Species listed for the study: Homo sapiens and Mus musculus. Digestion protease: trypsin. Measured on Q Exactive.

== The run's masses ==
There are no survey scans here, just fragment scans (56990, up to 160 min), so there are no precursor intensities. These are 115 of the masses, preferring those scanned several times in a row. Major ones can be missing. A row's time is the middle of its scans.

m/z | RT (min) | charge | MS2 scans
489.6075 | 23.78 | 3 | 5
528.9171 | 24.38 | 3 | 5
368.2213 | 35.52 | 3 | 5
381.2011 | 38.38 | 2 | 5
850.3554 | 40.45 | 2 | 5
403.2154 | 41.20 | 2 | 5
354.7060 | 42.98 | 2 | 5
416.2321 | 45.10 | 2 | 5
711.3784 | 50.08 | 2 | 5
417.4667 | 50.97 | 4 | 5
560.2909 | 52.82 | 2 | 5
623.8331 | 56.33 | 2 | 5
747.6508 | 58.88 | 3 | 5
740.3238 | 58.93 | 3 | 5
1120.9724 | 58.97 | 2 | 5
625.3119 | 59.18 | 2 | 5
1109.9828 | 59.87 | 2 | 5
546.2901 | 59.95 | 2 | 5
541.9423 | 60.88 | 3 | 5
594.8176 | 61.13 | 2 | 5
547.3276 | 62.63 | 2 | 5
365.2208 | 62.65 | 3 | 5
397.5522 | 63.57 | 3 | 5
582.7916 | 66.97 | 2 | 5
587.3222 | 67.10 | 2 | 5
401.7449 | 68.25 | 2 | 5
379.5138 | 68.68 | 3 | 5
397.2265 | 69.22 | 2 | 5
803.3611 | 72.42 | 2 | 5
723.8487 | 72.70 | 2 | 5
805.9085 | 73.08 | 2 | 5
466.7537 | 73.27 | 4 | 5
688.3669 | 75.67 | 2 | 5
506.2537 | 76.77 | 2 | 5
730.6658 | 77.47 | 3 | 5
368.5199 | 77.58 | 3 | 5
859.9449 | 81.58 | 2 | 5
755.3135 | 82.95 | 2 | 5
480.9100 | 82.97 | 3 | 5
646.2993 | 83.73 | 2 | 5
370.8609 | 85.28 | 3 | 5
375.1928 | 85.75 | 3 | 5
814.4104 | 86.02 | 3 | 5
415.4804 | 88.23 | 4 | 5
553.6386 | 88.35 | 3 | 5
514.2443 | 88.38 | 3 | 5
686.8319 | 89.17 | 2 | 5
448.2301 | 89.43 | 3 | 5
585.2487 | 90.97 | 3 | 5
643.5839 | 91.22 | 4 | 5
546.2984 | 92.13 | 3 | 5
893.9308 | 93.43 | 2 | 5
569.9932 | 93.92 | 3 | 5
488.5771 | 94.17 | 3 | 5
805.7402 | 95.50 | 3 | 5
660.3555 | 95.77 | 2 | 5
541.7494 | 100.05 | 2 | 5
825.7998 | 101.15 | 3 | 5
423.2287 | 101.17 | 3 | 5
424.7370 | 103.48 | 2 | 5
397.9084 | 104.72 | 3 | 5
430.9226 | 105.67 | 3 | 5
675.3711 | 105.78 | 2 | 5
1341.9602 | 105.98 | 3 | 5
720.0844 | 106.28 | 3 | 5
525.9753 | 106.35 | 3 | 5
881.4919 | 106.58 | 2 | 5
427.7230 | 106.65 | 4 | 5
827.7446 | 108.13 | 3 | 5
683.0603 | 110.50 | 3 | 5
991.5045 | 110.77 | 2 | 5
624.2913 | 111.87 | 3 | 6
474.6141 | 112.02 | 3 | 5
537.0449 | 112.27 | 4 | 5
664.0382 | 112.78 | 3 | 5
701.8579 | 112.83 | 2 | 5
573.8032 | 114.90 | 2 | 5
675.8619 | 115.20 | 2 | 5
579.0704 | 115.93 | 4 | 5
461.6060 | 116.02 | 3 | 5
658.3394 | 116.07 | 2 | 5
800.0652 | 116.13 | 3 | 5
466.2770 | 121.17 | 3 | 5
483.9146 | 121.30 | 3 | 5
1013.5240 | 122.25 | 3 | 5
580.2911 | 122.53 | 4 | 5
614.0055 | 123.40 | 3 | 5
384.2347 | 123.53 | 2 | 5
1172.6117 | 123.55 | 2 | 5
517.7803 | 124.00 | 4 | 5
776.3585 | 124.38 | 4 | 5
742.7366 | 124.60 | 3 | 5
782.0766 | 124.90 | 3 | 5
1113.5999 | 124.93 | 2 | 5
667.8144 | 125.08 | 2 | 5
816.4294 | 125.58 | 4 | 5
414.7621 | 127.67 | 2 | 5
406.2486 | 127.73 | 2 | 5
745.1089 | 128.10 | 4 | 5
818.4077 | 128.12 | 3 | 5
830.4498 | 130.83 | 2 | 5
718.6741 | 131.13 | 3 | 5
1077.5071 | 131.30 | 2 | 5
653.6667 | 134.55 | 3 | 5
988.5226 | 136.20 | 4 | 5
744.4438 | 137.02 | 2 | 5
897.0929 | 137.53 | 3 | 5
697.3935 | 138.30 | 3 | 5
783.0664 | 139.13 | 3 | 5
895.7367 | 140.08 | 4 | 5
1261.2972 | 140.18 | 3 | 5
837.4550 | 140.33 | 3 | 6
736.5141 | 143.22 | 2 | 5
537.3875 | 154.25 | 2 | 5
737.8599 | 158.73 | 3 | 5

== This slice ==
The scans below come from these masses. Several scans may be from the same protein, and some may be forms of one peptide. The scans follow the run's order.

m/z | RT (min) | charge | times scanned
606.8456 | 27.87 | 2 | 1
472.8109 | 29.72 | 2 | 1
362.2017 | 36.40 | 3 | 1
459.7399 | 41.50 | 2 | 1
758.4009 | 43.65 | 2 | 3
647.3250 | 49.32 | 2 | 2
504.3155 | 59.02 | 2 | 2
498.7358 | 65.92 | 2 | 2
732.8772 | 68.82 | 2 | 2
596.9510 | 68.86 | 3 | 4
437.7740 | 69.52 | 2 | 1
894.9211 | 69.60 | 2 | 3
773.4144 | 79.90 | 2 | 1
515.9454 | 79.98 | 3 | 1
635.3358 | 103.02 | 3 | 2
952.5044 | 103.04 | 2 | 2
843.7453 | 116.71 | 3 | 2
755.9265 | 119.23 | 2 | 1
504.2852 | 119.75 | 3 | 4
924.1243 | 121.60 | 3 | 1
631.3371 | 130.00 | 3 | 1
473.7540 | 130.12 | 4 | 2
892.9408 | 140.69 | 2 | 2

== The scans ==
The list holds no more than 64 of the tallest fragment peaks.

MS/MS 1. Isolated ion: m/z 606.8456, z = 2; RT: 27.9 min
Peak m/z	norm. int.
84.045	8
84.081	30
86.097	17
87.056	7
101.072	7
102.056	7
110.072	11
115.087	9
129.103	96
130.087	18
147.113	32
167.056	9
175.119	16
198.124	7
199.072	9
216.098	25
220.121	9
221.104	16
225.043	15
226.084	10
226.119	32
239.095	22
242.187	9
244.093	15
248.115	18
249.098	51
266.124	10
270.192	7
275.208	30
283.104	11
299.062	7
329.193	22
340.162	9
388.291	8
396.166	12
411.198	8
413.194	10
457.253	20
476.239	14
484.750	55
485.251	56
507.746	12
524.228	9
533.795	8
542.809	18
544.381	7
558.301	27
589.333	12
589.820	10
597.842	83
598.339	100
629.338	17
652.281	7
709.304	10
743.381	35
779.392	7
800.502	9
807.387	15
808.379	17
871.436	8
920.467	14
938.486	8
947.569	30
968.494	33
Match: QHFQQGVIKK
Est. probability: 99%
Peak identities:
imm Q-NH3: 84.05
imm K-NH3: 84.08
imm L/I: 86.10
a1: 101.07
imm H: 110.07
y1-H2O: 129.10
y1-NH3: 130.09
y1: 147.11
internal-IK: 242.19
b2-H2O: 248.12
b2-NH3: 249.10
b2: 266.12
y2: 275.21
y3: 388.29
b3-NH3: 396.17
b3: 413.19
b4-NH3: 524.23
b9^2: 533.80
y5: 544.38
precursor-H2O^2: 597.84
precursor-NH3^2: 598.34
b5-NH3: 652.28
b6-NH3: 709.30
y7: 800.50
b7-H2O: 807.39
b7-NH3: 808.38
b8-H2O: 920.47
b8: 938.49
y8: 947.57
Further peaks fit a co-eluting peptide: NEPQNATGAPGR [z=2] - y1 175.12, b2 244.09, y3 329.19, y5 457.25, y6 558.30, y7 629.34, y8 743.38, y9 871.44, y10 968.49

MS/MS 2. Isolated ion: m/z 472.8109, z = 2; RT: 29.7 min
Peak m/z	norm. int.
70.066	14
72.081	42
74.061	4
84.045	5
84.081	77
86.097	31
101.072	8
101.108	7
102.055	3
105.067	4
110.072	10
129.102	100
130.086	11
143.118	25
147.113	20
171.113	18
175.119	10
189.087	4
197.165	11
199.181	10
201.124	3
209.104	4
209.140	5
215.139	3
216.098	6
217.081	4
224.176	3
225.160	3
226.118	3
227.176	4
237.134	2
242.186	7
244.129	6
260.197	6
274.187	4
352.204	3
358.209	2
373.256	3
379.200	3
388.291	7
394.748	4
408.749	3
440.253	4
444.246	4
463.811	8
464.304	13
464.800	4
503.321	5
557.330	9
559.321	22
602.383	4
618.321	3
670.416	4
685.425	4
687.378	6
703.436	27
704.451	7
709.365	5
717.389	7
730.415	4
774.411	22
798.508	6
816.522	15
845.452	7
Match: KLTVDKLK
Est. probability: 99%
Peak identities:
imm V: 72.08
imm T: 74.06
imm K-NH3: 84.08
imm L/I: 86.10
a1: 101.11
y1-H2O: 129.10
y1-NH3: 130.09
y1: 147.11
b2-H2O: 224.18
b2-NH3: 225.16
b2: 242.19
y2: 260.20
y3: 388.29
internal-TVDK: 444.25
y4: 503.32
b5: 557.33
y5: 602.38
b6: 685.43
y6: 703.44
b7: 798.51
y7: 816.52

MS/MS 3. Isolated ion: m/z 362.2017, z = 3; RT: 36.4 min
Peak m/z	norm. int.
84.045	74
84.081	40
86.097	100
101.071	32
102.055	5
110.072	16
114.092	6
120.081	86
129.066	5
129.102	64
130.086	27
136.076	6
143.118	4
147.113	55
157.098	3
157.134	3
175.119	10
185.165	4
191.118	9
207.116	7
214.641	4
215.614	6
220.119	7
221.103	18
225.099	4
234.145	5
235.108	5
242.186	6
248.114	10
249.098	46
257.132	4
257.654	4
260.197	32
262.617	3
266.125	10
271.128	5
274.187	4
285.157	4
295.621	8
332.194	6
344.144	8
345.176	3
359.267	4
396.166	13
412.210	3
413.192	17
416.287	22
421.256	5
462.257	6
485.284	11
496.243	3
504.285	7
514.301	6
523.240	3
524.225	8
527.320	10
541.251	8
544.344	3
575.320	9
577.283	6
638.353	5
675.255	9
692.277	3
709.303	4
Against scan 1, this peptide measures about 128.09 Da lighter. Shared peaks include that scan's b2, b3 and y1. Shifted by that mass: that scan's y3 to 260.20 (y2 here), y5 to 416.29 (y4 here).
Match: QHFQQGVIK
Est. probability: 99%
Peak identities:
imm Q-NH3: 84.05
imm K-NH3: 84.08
imm L/I: 86.10
a1: 101.07
imm H: 110.07
imm F: 120.08
y1-H2O: 129.10
y1-NH3: 130.09
y1: 147.11
internal-GV: 157.10
y2-H2O: 242.19
b2-H2O: 248.11
b2-NH3: 249.10
y2: 260.20
b4-NH3^2: 262.62
b2: 266.13
b4^2: 271.13
internal-QGV: 285.16
y3: 359.27
b3-NH3: 396.17
b3: 413.19
y4: 416.29
b4-H2O: 523.24
b4-NH3: 524.23
y5-NH3: 527.32
b4: 541.25
y5: 544.34
b6-NH3: 709.30

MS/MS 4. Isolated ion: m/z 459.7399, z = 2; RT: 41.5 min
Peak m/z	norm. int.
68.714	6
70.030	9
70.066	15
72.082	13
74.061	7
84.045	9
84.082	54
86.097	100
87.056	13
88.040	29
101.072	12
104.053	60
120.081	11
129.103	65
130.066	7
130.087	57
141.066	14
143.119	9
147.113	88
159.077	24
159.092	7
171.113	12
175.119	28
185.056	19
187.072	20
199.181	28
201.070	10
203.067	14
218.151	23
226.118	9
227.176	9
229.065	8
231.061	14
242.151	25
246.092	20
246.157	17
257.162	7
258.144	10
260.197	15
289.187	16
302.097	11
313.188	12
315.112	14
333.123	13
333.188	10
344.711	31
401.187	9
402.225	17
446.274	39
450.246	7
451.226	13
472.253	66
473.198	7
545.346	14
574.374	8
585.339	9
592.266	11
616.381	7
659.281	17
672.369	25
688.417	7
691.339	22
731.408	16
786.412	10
Match: DDNKWIK
Est. probability: 99%
Peak identities:
imm K-NH3: 84.08
imm L/I: 86.10
imm N: 87.06
a1: 88.04
y1-H2O: 129.10
y1-NH3: 130.09
y1: 147.11
imm W: 159.09
a2: 203.07
b2: 231.06
y2: 260.20
y5^2: 344.71
y6^2: 402.23
y3: 446.27
precursor-NH3^2: 451.23
b4: 473.20
y4: 574.37
b5: 659.28
y5: 688.42
y6-NH3: 786.41
Further peaks fit a co-eluting peptide: MNSLPAER [z=2] - y1 175.12, b2 246.09, b3 333.12, y4 472.25, y5 585.34, y6 672.37

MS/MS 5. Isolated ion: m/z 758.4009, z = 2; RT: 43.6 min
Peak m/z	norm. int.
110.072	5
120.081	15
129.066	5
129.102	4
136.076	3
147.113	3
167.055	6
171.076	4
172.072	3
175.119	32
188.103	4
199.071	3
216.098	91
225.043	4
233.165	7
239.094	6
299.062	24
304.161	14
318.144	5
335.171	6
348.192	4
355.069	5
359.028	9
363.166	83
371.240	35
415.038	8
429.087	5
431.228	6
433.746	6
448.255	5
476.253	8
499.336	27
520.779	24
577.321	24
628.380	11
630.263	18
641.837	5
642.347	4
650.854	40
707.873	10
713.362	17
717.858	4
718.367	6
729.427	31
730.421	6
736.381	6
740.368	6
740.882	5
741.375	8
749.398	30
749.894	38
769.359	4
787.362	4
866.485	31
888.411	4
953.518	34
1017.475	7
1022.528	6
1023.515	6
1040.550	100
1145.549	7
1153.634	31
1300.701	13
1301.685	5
Match: TNFISSHTEKPVR
Est. probability: 99%
Peak identities:
imm H: 110.07
imm F: 120.08
y1: 175.12
a2: 188.10
b2-NH3: 199.07
b2: 216.10
a3: 335.17
internal-FIS: 348.19
b3: 363.17
y3: 371.24
y7^2: 433.75
a4: 448.26
b4: 476.25
y4: 499.34
y9^2: 520.78
y10^2: 577.32
y5: 628.38
y11-NH3^2: 642.35
y11^2: 650.85
y12^2: 707.87
y6: 729.43
precursor-H2O^2: 749.40
precursor-NH3^2: 749.89
b7-H2O: 769.36
y7: 866.49
y8: 953.52
y9-NH3: 1023.52
y9: 1040.55
y10: 1153.63
y11: 1300.70

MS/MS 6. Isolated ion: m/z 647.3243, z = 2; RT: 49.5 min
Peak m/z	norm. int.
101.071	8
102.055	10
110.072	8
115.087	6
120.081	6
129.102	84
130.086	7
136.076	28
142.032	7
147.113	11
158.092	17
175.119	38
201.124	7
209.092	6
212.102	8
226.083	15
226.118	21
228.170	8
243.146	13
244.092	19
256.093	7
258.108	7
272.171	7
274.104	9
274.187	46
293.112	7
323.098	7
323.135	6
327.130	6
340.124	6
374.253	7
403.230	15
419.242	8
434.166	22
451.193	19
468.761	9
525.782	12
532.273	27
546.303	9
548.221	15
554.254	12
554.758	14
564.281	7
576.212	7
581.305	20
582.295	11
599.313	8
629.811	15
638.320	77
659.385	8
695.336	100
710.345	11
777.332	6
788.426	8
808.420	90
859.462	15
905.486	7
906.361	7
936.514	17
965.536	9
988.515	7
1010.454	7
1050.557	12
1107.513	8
Match: ENNKLYEEVR
Est. probability: 99%
Peak identities:
a1: 102.06
imm Y: 136.08
y1-NH3: 158.09
y1: 175.12
b2-H2O: 226.08
internal-NK: 243.15
b2: 244.09
y2: 274.19
internal-YE: 293.11
b3-H2O: 340.12
y3: 403.23
y7^2: 468.76
y8^2: 525.78
y4: 532.27
b5-H2O: 581.31
b5: 599.31
precursor-H2O^2: 638.32
y5: 695.34
y6: 808.42
y7: 936.51
y8: 1050.56
Further peaks fit a co-eluting peptide: AAYEAELGDARK [z=2] - y1 147.11, y3 374.25, y5 546.30, y6 659.39, y7 788.43, y8 859.46

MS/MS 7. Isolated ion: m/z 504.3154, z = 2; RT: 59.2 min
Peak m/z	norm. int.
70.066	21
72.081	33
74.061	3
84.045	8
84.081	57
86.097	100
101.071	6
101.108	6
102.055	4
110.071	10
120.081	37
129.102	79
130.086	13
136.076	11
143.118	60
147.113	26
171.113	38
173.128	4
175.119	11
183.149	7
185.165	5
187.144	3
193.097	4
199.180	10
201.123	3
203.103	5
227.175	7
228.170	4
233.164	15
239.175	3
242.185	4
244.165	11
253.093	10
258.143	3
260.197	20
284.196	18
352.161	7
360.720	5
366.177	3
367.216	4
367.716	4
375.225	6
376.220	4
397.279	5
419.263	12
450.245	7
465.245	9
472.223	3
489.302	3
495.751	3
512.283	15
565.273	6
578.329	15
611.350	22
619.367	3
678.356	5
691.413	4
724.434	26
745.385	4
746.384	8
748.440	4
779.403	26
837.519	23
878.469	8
Match: AVILVHDIK
Est. probability: 99%
Peak identities:
imm V: 72.08
imm K-NH3: 84.08
imm L/I: 86.10
imm K: 101.11
imm H: 110.07
y1-H2O: 129.10
y1-NH3: 130.09
a2: 143.12
y1: 147.11
b2: 171.11
internal-IL-CO: 199.18
internal-IL: 227.18
y2-H2O: 242.19
internal-HD: 253.09
y2: 260.20
b3: 284.20
internal-VHD: 352.16
internal-HDI: 366.18
y3: 375.23
b4: 397.28
y7^2: 419.26
internal-LVHD: 465.25
y4: 512.28
y5: 611.35
y6: 724.43
b7: 748.44
y7: 837.52

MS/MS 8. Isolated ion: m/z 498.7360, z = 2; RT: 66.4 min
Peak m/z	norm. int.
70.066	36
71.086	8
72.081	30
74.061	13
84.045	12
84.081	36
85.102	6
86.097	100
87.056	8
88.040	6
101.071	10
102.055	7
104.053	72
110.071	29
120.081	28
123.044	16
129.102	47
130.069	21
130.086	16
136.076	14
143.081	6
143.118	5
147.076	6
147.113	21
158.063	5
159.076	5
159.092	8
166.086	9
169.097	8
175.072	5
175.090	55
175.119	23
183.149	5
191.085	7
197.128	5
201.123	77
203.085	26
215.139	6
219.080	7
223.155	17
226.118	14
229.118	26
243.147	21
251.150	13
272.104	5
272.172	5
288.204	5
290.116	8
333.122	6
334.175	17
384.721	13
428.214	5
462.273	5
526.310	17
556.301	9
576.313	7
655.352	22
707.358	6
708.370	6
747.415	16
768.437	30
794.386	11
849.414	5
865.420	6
Match: MASMNKPAF
Est. probability: 95%
Peak identities:
imm P: 70.07
imm K-NH3: 84.08
imm N: 87.06
imm M: 104.05
imm F: 120.08
y1: 166.09
a2: 175.09
b2: 203.09
b3-H2O: 272.10
b3: 290.12
internal-SMN: 333.12
y3: 334.18
y4: 462.27
y5: 576.31
y6: 707.36
y7: 794.39
y8: 865.42

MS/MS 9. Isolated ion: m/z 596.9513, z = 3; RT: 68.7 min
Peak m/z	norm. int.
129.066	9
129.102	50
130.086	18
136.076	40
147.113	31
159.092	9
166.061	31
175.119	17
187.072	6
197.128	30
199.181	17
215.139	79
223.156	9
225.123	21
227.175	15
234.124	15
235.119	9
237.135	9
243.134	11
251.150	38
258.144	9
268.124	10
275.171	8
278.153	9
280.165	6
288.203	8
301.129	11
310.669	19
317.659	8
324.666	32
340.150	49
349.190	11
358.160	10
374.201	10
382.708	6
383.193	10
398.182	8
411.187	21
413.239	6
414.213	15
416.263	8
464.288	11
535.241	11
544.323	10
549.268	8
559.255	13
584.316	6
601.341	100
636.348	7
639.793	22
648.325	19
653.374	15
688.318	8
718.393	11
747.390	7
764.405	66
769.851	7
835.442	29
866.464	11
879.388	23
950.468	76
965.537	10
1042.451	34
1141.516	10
Match: IHYPHVYDSQAEAMK
Est. probability: 99%
Peak identities:
y1-H2O: 129.10
y1-NH3: 130.09
imm Y: 136.08
y1: 147.11
a2: 223.16
b2: 251.15
y2: 278.15
b5^2: 324.67
y3: 349.19
b6^2: 374.20
internal-HYP: 398.18
b3: 414.21
internal-HYPH: 535.24
y5: 549.27
y14^3: 559.26
y11^2: 639.79
b5: 648.33
y12^2: 688.32
b6: 747.39
y13^2: 769.85
y8: 879.39
y9: 1042.45
y10: 1141.52

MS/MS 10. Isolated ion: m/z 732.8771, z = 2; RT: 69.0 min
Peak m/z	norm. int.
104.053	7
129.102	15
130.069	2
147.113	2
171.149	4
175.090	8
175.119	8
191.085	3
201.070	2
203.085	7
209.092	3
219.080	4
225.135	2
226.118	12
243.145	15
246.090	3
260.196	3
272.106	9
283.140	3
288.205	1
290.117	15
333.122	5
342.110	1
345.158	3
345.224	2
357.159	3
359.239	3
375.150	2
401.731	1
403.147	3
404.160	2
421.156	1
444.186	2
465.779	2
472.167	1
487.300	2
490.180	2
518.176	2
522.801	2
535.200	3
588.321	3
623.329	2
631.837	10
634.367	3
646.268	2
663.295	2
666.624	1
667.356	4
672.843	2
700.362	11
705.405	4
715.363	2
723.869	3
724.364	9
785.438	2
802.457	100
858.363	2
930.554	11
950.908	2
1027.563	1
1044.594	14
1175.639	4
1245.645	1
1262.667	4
Compared with scan 8, this peptide measures about 468.28 Da heavier. The peaks in common include scan 8's b2 and b3. Moved by the same mass: scan 8's y1 to 634.37 (y5 here), y3 to 802.46 (y7 here), y4 to 930.55 (y8 here), y5 to 1044.59 (y9 here), y6 to 1175.64 (y10 here).
Match: MASMNKPAFQAIR
Est. probability: 99%
Peak identities:
imm M: 104.05
a2: 175.09
y1: 175.12
internal-SM-CO: 191.09
internal-SM-H2O: 201.07
b2: 203.09
internal-SM: 219.08
internal-NK: 243.15
internal-MN: 246.09
b3-H2O: 272.11
y2: 288.21
b3: 290.12
internal-SMN: 333.12
y3: 359.24
y7^2: 401.73
b4-H2O: 403.15
internal-ASMN: 404.16
b4: 421.16
y8^2: 465.78
y4: 487.30
b5-NH3: 518.18
y9^2: 522.80
b5: 535.20
y10^2: 588.32
y11-NH3^2: 623.33
y11^2: 631.84
y5: 634.37
b6-NH3: 646.27
b6: 663.30
y12^2: 667.36
y6: 705.41
precursor-H2O^2: 723.87
precursor-NH3^2: 724.36
y7-NH3: 785.44
y7: 802.46
y8: 930.55
y9-NH3: 1027.56
y9: 1044.59
y10: 1175.64
y11-NH3: 1245.65
y11: 1262.67

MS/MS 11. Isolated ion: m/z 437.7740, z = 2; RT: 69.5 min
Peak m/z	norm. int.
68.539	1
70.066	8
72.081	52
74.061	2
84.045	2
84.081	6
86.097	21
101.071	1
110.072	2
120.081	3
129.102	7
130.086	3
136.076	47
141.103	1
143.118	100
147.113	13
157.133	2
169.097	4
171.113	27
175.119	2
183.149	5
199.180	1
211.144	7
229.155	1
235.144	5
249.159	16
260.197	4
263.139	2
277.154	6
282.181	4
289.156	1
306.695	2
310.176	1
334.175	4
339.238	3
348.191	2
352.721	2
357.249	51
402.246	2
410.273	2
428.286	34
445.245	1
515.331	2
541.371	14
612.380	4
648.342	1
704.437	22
Match: AVYIAPLK
Est. probability: 99%
Peak identities:
imm P: 70.07
imm V: 72.08
imm K-NH3: 84.08
imm L/I: 86.10
y1-H2O: 129.10
y1-NH3: 130.09
imm Y: 136.08
internal-AP-CO: 141.10
a2: 143.12
y1: 147.11
internal-AP: 169.10
b2: 171.11
internal-PL-CO: 183.15
internal-PL: 211.14
internal-VY-CO: 235.14
internal-YI-CO: 249.16
y2: 260.20
internal-VY: 263.14
internal-YI: 277.15
internal-IAP: 282.18
b3: 334.18
y3-H2O: 339.24
internal-YIA: 348.19
y6^2: 352.72
y3: 357.25
y4-H2O: 410.27
y4: 428.29
internal-YIAP: 445.25
y5: 541.37
y6: 704.44

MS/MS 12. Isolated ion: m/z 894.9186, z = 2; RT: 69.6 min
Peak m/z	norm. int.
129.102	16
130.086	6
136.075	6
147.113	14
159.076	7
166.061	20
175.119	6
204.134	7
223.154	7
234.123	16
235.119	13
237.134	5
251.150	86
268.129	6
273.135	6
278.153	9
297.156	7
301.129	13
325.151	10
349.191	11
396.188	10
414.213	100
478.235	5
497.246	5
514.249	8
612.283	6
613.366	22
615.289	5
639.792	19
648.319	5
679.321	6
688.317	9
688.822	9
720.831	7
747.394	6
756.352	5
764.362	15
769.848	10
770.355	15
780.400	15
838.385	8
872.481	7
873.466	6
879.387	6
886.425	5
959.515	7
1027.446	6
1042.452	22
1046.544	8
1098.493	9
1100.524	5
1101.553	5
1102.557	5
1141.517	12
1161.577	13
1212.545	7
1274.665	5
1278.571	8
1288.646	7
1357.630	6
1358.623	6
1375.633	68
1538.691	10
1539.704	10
The same neutral mass as scan 9, in a different charge state. The peaks in common include that scan's y2, y3, y8, y9, y10, y11^2, y12^2 and y13^2.
Match: IHYPHVYDSQAEAMK
Est. probability: 99%
Peak identities:
y1-H2O: 129.10
y1-NH3: 130.09
imm Y: 136.08
y1: 147.11
a2: 223.15
internal-PH: 235.12
internal-HV: 237.13
b2: 251.15
internal-HY-CO: 273.14
y2: 278.15
internal-HY: 301.13
y3: 349.19
b3: 414.21
y4: 478.24
b10-NH3^2: 612.28
y11^2: 639.79
b5: 648.32
y12-H2O^2: 679.32
y12^2: 688.32
y12^2+i: 688.82
b12^2: 720.83
b6: 747.39
b13^2: 756.35
y7: 764.36
y13^2: 769.85
y13^2+i: 770.36
y14^2: 838.39
y8: 879.39
y9: 1042.45
y10: 1141.52
y11: 1278.57
y12-H2O: 1357.63
y12-H2O+i: 1358.62
y12: 1375.63
y13: 1538.69
y13+i: 1539.70
Further peaks fit a co-eluting peptide: SAAPSTLDSSSTAPAQLGK [z=2] - b2 159.08, y2 204.13, y6 613.37, y9 872.48, y10 959.52, y11 1046.54, y12 1161.58, y13 1274.67

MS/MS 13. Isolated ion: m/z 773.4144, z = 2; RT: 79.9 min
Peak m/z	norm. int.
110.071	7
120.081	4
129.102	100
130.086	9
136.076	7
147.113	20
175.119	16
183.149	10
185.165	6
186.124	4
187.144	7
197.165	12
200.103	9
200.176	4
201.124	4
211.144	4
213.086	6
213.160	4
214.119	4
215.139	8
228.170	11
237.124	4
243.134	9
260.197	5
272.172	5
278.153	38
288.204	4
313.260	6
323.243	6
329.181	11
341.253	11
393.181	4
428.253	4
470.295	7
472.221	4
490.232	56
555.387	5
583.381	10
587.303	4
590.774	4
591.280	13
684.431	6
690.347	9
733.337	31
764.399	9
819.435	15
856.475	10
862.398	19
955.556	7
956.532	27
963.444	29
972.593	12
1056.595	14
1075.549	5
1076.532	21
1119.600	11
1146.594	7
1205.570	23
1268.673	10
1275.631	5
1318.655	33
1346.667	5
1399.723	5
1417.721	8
Match: KVIELTGDVTPDMK
Est. probability: 99%
Peak identities:
y1-H2O: 129.10
y1-NH3: 130.09
y1: 147.11
internal-VI-CO: 185.17
internal-LT-CO: 187.14
a2: 200.18
internal-VT: 201.12
b2-NH3: 211.14
internal-PD: 213.09
internal-VI: 213.16
internal-LT: 215.14
b2: 228.17
internal-IE: 243.13
y2: 278.15
a3: 313.26
b3-H2O: 323.24
b3: 341.25
y3: 393.18
b4: 470.30
y4-H2O: 472.22
y4: 490.23
a5: 555.39
b5: 583.38
y5: 591.28
b6: 684.43
y6: 690.35
b8: 856.48
y8: 862.40
y9: 963.44
b10: 1056.60
y10: 1076.53
y11: 1205.57
b12: 1268.67
y12: 1318.66
b13: 1399.72
y13: 1417.72

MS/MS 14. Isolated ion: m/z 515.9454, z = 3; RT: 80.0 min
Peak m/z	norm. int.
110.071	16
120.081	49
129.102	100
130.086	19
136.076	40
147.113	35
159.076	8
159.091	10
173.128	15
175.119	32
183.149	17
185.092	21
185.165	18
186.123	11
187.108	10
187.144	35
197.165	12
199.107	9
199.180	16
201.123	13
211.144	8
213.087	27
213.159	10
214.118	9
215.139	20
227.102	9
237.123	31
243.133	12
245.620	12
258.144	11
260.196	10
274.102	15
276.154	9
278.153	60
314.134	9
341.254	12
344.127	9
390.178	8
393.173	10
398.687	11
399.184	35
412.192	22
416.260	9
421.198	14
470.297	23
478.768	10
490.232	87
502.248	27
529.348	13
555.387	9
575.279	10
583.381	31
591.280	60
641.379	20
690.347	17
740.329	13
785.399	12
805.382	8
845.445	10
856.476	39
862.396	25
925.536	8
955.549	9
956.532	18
Same neutral mass as scan 13, at another charge and at about the same time. Recurring here: that scan's b5, b8, y1, y2, y4, y5, y6 and y8.
Match: KVIELTGDVTPDMK
Est. probability: 99%
Peak identities:
y1-H2O: 129.10
y1-NH3: 130.09
y1: 147.11
b2-NH3: 211.14
y4^2: 245.62
internal-TGD: 274.10
y2: 278.15
internal-TPD: 314.13
b3: 341.25
internal-PDM: 344.13
b4: 470.30
y4: 490.23
a5: 555.39
b5: 583.38
y5: 591.28
y6: 690.35
y7: 805.38
b8: 856.48
y8: 862.40
b9: 955.55

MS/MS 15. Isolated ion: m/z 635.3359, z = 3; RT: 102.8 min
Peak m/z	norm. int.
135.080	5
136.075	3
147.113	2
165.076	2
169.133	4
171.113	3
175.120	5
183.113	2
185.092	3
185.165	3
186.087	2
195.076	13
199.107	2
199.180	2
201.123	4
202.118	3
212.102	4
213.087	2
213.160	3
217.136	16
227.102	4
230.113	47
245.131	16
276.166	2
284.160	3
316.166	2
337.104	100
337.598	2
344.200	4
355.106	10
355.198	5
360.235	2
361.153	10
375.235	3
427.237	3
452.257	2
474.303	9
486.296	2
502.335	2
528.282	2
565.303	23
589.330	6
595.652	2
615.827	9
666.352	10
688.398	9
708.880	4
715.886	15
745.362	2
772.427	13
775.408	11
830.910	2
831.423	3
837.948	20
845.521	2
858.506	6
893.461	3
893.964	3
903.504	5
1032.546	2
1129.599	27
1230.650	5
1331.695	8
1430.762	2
Match: TQMLVTTPEKWDVVTR
Est. probability: 99%
Peak identities:
internal-TP-CO: 171.11
y1: 175.12
internal-VT-H2O: 183.11
internal-LV-CO: 185.17
internal-TP: 199.11
internal-VT: 201.12
a2: 202.12
b2-H2O: 212.10
b2-NH3: 213.09
internal-LV: 213.16
internal-ML-CO: 217.14
internal-PE: 227.10
b2: 230.11
internal-ML: 245.13
y2: 276.17
internal-MLV: 344.20
internal-PEK: 355.20
b3: 361.15
y3: 375.24
y7^2: 452.26
y4: 474.30
b10^2: 565.30
y5: 589.33
y10^2: 615.83
y11^2: 666.35
y12^2: 715.89
y13^2: 772.43
b7: 775.41
y14^2: 837.95
y15-NH3^2: 893.46
y15-NH3^2+i: 893.96
y7: 903.50
y8: 1032.55
b10: 1129.60
y10: 1230.65
y11: 1331.70
y12: 1430.76

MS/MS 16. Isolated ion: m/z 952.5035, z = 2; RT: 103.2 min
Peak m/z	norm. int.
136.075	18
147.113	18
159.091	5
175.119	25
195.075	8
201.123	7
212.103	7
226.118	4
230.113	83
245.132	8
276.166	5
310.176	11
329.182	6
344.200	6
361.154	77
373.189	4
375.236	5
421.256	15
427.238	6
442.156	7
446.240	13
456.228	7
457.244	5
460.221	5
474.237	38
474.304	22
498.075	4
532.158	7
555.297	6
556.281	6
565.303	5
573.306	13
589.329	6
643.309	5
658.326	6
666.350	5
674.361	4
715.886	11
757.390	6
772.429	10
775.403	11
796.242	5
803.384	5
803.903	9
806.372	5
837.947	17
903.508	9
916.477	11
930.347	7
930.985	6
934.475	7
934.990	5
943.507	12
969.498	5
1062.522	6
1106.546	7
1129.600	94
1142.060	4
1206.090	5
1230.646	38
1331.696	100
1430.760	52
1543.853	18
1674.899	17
Same neutral mass as scan 15, in a different charge state and at about the same time. Shared peaks include scan 15's y7, y10, y11, y11^2, y12, y12^2, y13^2 and y14^2.
Match: TQMLVTTPEKWDVVTR
Est. probability: 99%
Peak identities:
imm W: 159.09
y1: 175.12
internal-VT: 201.12
b2-H2O: 212.10
b2: 230.11
internal-ML: 245.13
y2: 276.17
internal-MLV: 344.20
b3: 361.15
internal-QML: 373.19
y3: 375.24
a4: 446.24
b4-H2O: 456.23
b4: 474.24
y4: 474.30
b5-H2O: 555.30
b5-NH3: 556.28
b10^2: 565.30
b5: 573.31
y5: 589.33
y11^2: 666.35
b6: 674.36
y12^2: 715.89
b7-H2O: 757.39
y13^2: 772.43
b7: 775.40
y14^2: 837.95
y7: 903.51
precursor-H2O^2: 943.51
b10: 1129.60
y10: 1230.65
y11: 1331.70
y12: 1430.76
y13: 1543.85
y14: 1674.90

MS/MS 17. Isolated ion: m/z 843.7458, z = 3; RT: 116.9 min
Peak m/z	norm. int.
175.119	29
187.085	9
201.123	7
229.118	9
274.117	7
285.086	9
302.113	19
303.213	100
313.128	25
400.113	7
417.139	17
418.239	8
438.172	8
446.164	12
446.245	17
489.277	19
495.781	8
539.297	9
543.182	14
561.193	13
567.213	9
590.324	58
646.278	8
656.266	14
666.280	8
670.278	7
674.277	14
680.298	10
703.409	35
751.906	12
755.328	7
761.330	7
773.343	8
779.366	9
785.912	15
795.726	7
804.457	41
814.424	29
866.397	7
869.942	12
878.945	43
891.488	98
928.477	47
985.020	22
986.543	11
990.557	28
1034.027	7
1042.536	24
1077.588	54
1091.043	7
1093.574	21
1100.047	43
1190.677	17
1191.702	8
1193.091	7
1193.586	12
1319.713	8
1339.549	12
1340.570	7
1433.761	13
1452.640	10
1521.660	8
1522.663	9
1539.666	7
Match: GSWDDLVEGHNELSVSTLTADKR
Est. probability: 99%
Peak identities:
y1: 175.12
internal-LS: 201.12
internal-DL: 229.12
internal-SW: 274.12
internal-WD: 302.11
y2: 303.21
b3-H2O: 313.13
internal-WDD: 417.14
y3: 418.24
internal-EGHN: 438.17
b4: 446.16
y8^2: 446.25
y4: 489.28
y9^2: 495.78
y10^2: 539.30
b5-H2O: 543.18
b5: 561.19
y5: 590.32
a6: 646.28
b6-H2O: 656.27
b12^2: 670.28
b6: 674.28
y6: 703.41
b7-H2O: 755.33
b14-H2O^2: 761.33
b7: 773.34
y14^2: 785.91
y21^3: 795.73
y7: 804.46
y15^2: 814.42
y16-H2O^2: 869.94
y16^2: 878.95
y8: 891.49
y17^2: 928.48
y18^2: 985.02
y9: 990.56
y19-NH3^2: 1034.03
y19^2: 1042.54
y10: 1077.59
y20-H2O^2: 1091.04
y20^2: 1100.05
y11: 1190.68
y21^2: 1193.09
y21^2+i: 1193.59
y12: 1319.71
b12: 1339.55
y13: 1433.76
b13: 1452.64
b14-H2O: 1521.66
b14-H2O+i: 1522.66
b14: 1539.67

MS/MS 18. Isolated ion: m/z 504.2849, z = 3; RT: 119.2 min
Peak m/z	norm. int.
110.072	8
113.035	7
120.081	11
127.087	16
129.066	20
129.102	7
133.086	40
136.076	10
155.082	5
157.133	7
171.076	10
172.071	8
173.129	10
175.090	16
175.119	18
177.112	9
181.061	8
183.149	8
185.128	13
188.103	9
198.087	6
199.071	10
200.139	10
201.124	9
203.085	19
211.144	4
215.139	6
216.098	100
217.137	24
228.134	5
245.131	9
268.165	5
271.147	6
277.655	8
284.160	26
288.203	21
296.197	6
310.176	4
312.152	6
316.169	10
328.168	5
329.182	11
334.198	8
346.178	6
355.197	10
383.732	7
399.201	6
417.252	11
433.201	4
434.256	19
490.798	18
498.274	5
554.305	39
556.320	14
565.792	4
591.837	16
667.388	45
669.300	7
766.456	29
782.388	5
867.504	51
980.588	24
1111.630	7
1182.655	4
Match: TNIAMLTVLHEIR
Est. probability: 99%
Peak identities:
imm H: 110.07
internal-IA-CO: 157.13
internal-TV-CO: 173.13
internal-AM-CO: 175.09
y1: 175.12
internal-IA: 185.13
a2: 188.10
b2-H2O: 198.09
b2-NH3: 199.07
internal-NI-CO: 200.14
internal-TV: 201.12
internal-AM: 203.09
internal-LT: 215.14
b2: 216.10
internal-ML-CO: 217.14
internal-NI: 228.13
internal-ML: 245.13
y4^2: 277.66
y2: 288.20
b3-NH3: 312.15
internal-IAM: 316.17
internal-MLT-H2O: 328.17
b3: 329.18
y5^2: 334.20
internal-MLT: 346.18
y6^2: 383.73
y7^2: 434.26
y8^2: 490.80
y4: 554.31
y9^2: 556.32
y10^2: 591.84
y5: 667.39
y6: 766.46
y7: 867.50
y8: 980.59
y9: 1111.63
y10: 1182.66

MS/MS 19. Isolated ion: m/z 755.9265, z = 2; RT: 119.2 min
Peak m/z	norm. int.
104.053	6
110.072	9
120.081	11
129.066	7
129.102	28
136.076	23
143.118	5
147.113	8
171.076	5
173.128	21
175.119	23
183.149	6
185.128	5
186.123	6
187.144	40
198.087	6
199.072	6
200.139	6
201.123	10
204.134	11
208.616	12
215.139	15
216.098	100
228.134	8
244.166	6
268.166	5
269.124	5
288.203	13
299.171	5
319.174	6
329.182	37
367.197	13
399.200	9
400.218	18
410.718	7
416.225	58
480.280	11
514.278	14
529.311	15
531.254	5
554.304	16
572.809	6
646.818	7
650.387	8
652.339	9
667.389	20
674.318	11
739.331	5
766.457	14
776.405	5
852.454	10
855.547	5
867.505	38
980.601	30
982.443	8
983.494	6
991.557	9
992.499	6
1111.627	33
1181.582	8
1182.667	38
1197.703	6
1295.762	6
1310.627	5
The same neutral mass as scan 18, at another charge and at about the same time. The peaks in common include scan 18's y1, y2, y4, y5, y6, y7, y9 and y10.
Match: TNIAMLTVLHEIR
Est. probability: 99%
Peak identities:
imm M: 104.05
imm H: 110.07
internal-TV-CO: 173.13
y1: 175.12
internal-IA: 185.13
internal-LT-CO: 187.14
b2-H2O: 198.09
b2-NH3: 199.07
internal-NI-CO: 200.14
internal-TV: 201.12
internal-LT: 215.14
b2: 216.10
internal-NI: 228.13
y2: 288.20
internal-NIA: 299.17
b3: 329.18
b4: 400.22
b5: 531.25
y4: 554.30
y5: 667.39
y6: 766.46
y7: 867.51
y9: 1111.63
y10: 1182.67
y11: 1295.76

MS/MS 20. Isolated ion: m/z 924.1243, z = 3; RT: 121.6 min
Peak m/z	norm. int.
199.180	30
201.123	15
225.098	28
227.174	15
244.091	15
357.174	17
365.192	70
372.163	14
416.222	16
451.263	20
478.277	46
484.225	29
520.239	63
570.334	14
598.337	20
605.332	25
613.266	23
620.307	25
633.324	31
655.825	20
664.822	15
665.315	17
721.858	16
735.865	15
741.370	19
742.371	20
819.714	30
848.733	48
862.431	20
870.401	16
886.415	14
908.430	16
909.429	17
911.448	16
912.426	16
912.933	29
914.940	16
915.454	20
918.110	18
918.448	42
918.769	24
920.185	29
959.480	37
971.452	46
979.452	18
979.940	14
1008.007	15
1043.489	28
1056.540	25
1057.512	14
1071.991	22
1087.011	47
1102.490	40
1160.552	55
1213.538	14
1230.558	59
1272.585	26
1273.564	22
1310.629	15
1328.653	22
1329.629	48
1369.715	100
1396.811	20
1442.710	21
Match: IISHFSQDDLTALVQMTEKEHGDR
Est. probability: 99%
Peak identities:
a2: 199.18
internal-IS: 201.12
internal-SH: 225.10
b2: 227.17
internal-QD: 244.09
internal-SHF: 372.16
b4: 451.26
y4: 484.23
b5: 598.34
y5: 613.27
b11-H2O^2: 620.31
b12-H2O^2: 655.83
b12^2: 664.82
y11^2: 665.32
y12^2: 721.86
y6: 741.37
y21^3: 819.71
y22^3: 848.73
y7: 870.40
y16-H2O^2: 912.93
precursor-H2O^3: 918.11
precursor-NH3^3: 918.45
y8: 971.45
y17^2: 979.45
b9: 1043.49
y19^2: 1087.01
y9: 1102.49
y20^2: 1160.55
y10-NH3: 1213.54
y10: 1230.56
y22^2: 1272.59
b12-H2O: 1310.63
b12: 1328.65
y11: 1329.63
y12: 1442.71

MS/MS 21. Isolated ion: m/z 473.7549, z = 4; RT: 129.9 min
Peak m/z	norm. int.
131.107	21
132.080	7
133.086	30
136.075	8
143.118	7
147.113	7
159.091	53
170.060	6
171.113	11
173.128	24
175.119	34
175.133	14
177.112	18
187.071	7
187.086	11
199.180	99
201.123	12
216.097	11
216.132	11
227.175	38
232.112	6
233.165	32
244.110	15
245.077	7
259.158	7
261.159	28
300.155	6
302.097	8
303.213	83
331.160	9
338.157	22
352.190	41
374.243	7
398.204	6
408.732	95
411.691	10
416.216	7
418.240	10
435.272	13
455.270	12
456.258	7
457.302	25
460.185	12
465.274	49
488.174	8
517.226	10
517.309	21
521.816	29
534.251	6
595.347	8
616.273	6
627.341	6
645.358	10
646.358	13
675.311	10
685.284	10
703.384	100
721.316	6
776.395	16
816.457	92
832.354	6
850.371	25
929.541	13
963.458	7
Match: SKDEGWFLILGEVDKR
Est. probability: 99%
Peak identities:
internal-LG-CO: 143.12
imm W: 159.09
internal-LG: 171.11
y1: 175.12
internal-EG: 187.07
internal-LI-CO: 199.18
b2: 216.13
internal-LI: 227.18
internal-FL-CO: 233.17
internal-GW: 244.11
internal-DE: 245.08
y4^2: 259.16
internal-FL: 261.16
internal-LGE: 300.16
internal-DEG: 302.10
y2: 303.21
b3: 331.16
y6^2: 352.19
internal-FLI: 374.24
y7^2: 408.73
y3: 418.24
y8^2: 465.27
internal-DEGW: 488.17
b5: 517.23
y4: 517.31
y9^2: 521.82
y10^2: 595.35
y5: 646.36
y7: 816.46
b7-H2O: 832.35
b7: 850.37
y8: 929.54
b8: 963.46

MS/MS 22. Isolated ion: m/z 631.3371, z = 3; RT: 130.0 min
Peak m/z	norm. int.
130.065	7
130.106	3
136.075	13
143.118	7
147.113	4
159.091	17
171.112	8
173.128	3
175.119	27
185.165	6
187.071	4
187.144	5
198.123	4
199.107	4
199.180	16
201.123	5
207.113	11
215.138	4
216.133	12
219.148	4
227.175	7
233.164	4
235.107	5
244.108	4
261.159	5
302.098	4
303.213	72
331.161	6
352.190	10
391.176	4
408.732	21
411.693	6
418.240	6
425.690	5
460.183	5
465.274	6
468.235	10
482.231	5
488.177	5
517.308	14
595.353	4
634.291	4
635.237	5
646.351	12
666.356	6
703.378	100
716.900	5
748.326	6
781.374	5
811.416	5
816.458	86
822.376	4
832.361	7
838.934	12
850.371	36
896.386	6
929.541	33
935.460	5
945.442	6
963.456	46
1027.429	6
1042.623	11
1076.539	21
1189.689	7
Same neutral mass as scan 21, in a different charge state and at about the same time. Shared peaks include scan 21's y4, y5, y6^2, y7, y7^2, y8, y8^2 and y10^2.
Match: SKDEGWFLILGEVDKR
Est. probability: 99%
Peak identities:
internal-LG-CO: 143.12
imm W: 159.09
internal-LG: 171.11
y1: 175.12
internal-EG: 187.07
b2-H2O: 198.12
b2-NH3: 199.11
internal-LI-CO: 199.18
b2: 216.13
internal-LI: 227.18
internal-FL-CO: 233.16
internal-GW: 244.11
internal-FL: 261.16
internal-DEG: 302.10
y2: 303.21
b3: 331.16
y6^2: 352.19
internal-GWF: 391.18
y7^2: 408.73
y3: 418.24
b7^2: 425.69
y8^2: 465.27
b8^2: 482.23
internal-DEGW: 488.18
y4: 517.31
y10^2: 595.35
y5: 646.35
y6: 703.38
y12^2: 716.90
y7: 816.46
a7: 822.38
b7-H2O: 832.36
y14^2: 838.93
b7: 850.37
y8: 929.54
a8: 935.46
b8-H2O: 945.44
b8: 963.46
y9: 1042.62
b9: 1076.54
y10: 1189.69

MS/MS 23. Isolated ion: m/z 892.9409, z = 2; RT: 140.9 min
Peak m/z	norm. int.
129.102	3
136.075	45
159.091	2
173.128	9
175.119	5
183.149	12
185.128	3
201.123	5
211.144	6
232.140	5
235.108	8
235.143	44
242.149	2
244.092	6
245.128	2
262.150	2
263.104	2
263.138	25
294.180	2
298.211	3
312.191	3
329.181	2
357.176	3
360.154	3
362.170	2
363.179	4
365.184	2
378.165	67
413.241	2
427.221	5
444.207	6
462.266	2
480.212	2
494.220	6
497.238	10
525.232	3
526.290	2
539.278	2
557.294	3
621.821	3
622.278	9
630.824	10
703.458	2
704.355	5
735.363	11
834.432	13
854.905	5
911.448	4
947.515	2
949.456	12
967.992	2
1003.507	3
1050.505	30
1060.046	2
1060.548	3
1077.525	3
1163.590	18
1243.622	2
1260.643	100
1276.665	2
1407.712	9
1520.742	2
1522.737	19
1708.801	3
Match: YVDFPITDVLQMMGR
Est. probability: 99%
Peak identities:
imm Y: 136.08
y1: 175.12
internal-PI-CO: 183.15
internal-PI: 211.14
y2: 232.14
internal-DF-CO: 235.11
a2: 235.14
internal-LQ: 242.15
b2-H2O: 245.13
internal-DF: 263.10
b2: 263.14
internal-PIT-H2O: 294.18
internal-PIT: 312.19
b3-H2O: 360.15
internal-VDF: 362.17
y3: 363.18
b3: 378.17
internal-PITD: 427.22
y4: 494.22
a4: 497.24
b4: 525.23
internal-PITDV: 526.29
y11-H2O^2: 621.82
b5: 622.28
y11^2: 630.82
y12^2: 704.36
b6: 735.36
y7: 834.43
y8: 949.46
b9: 1050.51
b10: 1163.59
y11-NH3: 1243.62
y11: 1260.64
y12: 1407.71
y13: 1522.74
Further peaks fit a co-eluting peptide: SLQDIIAILGMDELSEEDKLTVSR [z=3] - b2 201.12, y2 262.15, b3 329.18, b4 444.21, y4 462.27, b5 557.29, y8 947.52, y11 1276.67, y13 1520.74, y15 1708.80

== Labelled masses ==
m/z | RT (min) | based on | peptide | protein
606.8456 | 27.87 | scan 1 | QHFQQGVIKK | ASCC3
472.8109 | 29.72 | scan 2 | KLTVDKLK | ASCC3
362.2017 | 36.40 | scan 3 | QHFQQGVIK | ASCC3
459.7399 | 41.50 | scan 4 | DDNKWIK | ASCC3
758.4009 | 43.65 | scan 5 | TNFISSHTEKPVR | ASCC3
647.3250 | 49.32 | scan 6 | ENNKLYEEVR | ASCC3
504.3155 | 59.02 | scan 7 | AVILVHDIK | ASCC3
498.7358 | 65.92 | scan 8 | MASMNKPAF | ASCC3
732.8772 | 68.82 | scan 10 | MASMNKPAFQAIR | ASCC3
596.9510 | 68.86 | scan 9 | IHYPHVYDSQAEAMK | ASCC3
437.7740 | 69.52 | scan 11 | AVYIAPLK | ASCC3
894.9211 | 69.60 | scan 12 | IHYPHVYDSQAEAMK | ASCC3
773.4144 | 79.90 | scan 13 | KVIELTGDVTPDMK | ASCC3
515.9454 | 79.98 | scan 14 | KVIELTGDVTPDMK | ASCC3
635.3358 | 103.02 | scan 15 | TQMLVTTPEKWDVVTR | ASCC3
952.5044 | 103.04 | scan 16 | TQMLVTTPEKWDVVTR | ASCC3
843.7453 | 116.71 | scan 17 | GSWDDLVEGHNELSVSTLTADKR | ASCC3
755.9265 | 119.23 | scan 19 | TNIAMLTVLHEIR | ASCC3
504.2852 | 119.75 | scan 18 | TNIAMLTVLHEIR | ASCC3
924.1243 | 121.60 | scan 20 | IISHFSQDDLTALVQMTEKEHGDR | ASCC3
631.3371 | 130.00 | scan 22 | SKDEGWFLILGEVDKR | ASCC3
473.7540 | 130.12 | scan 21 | SKDEGWFLILGEVDKR | ASCC3
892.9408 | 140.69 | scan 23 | YVDFPITDVLQMMGR | ASCC3

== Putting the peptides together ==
- Scans 1, 2, 3, 4, 5, 6, 7, 8, 9, 10, 11, 12, 13, 14, 15, 16, 17, 18, 19, 20, 21, 22 and 23: 18 peptides of Activating signal cointegrator 1 complex subunit 3 (ASCC3, Q8N3C0). These scans cover residues 137-160, 400-414, 433-442, 506-528, 578-593, 1145-1152, 1375-1382, 1403-1416, 1473-1485, 1538-1550, 1675-1689, 1701-1709, 2044-2073 and 2110-2125 of its 2202 residues.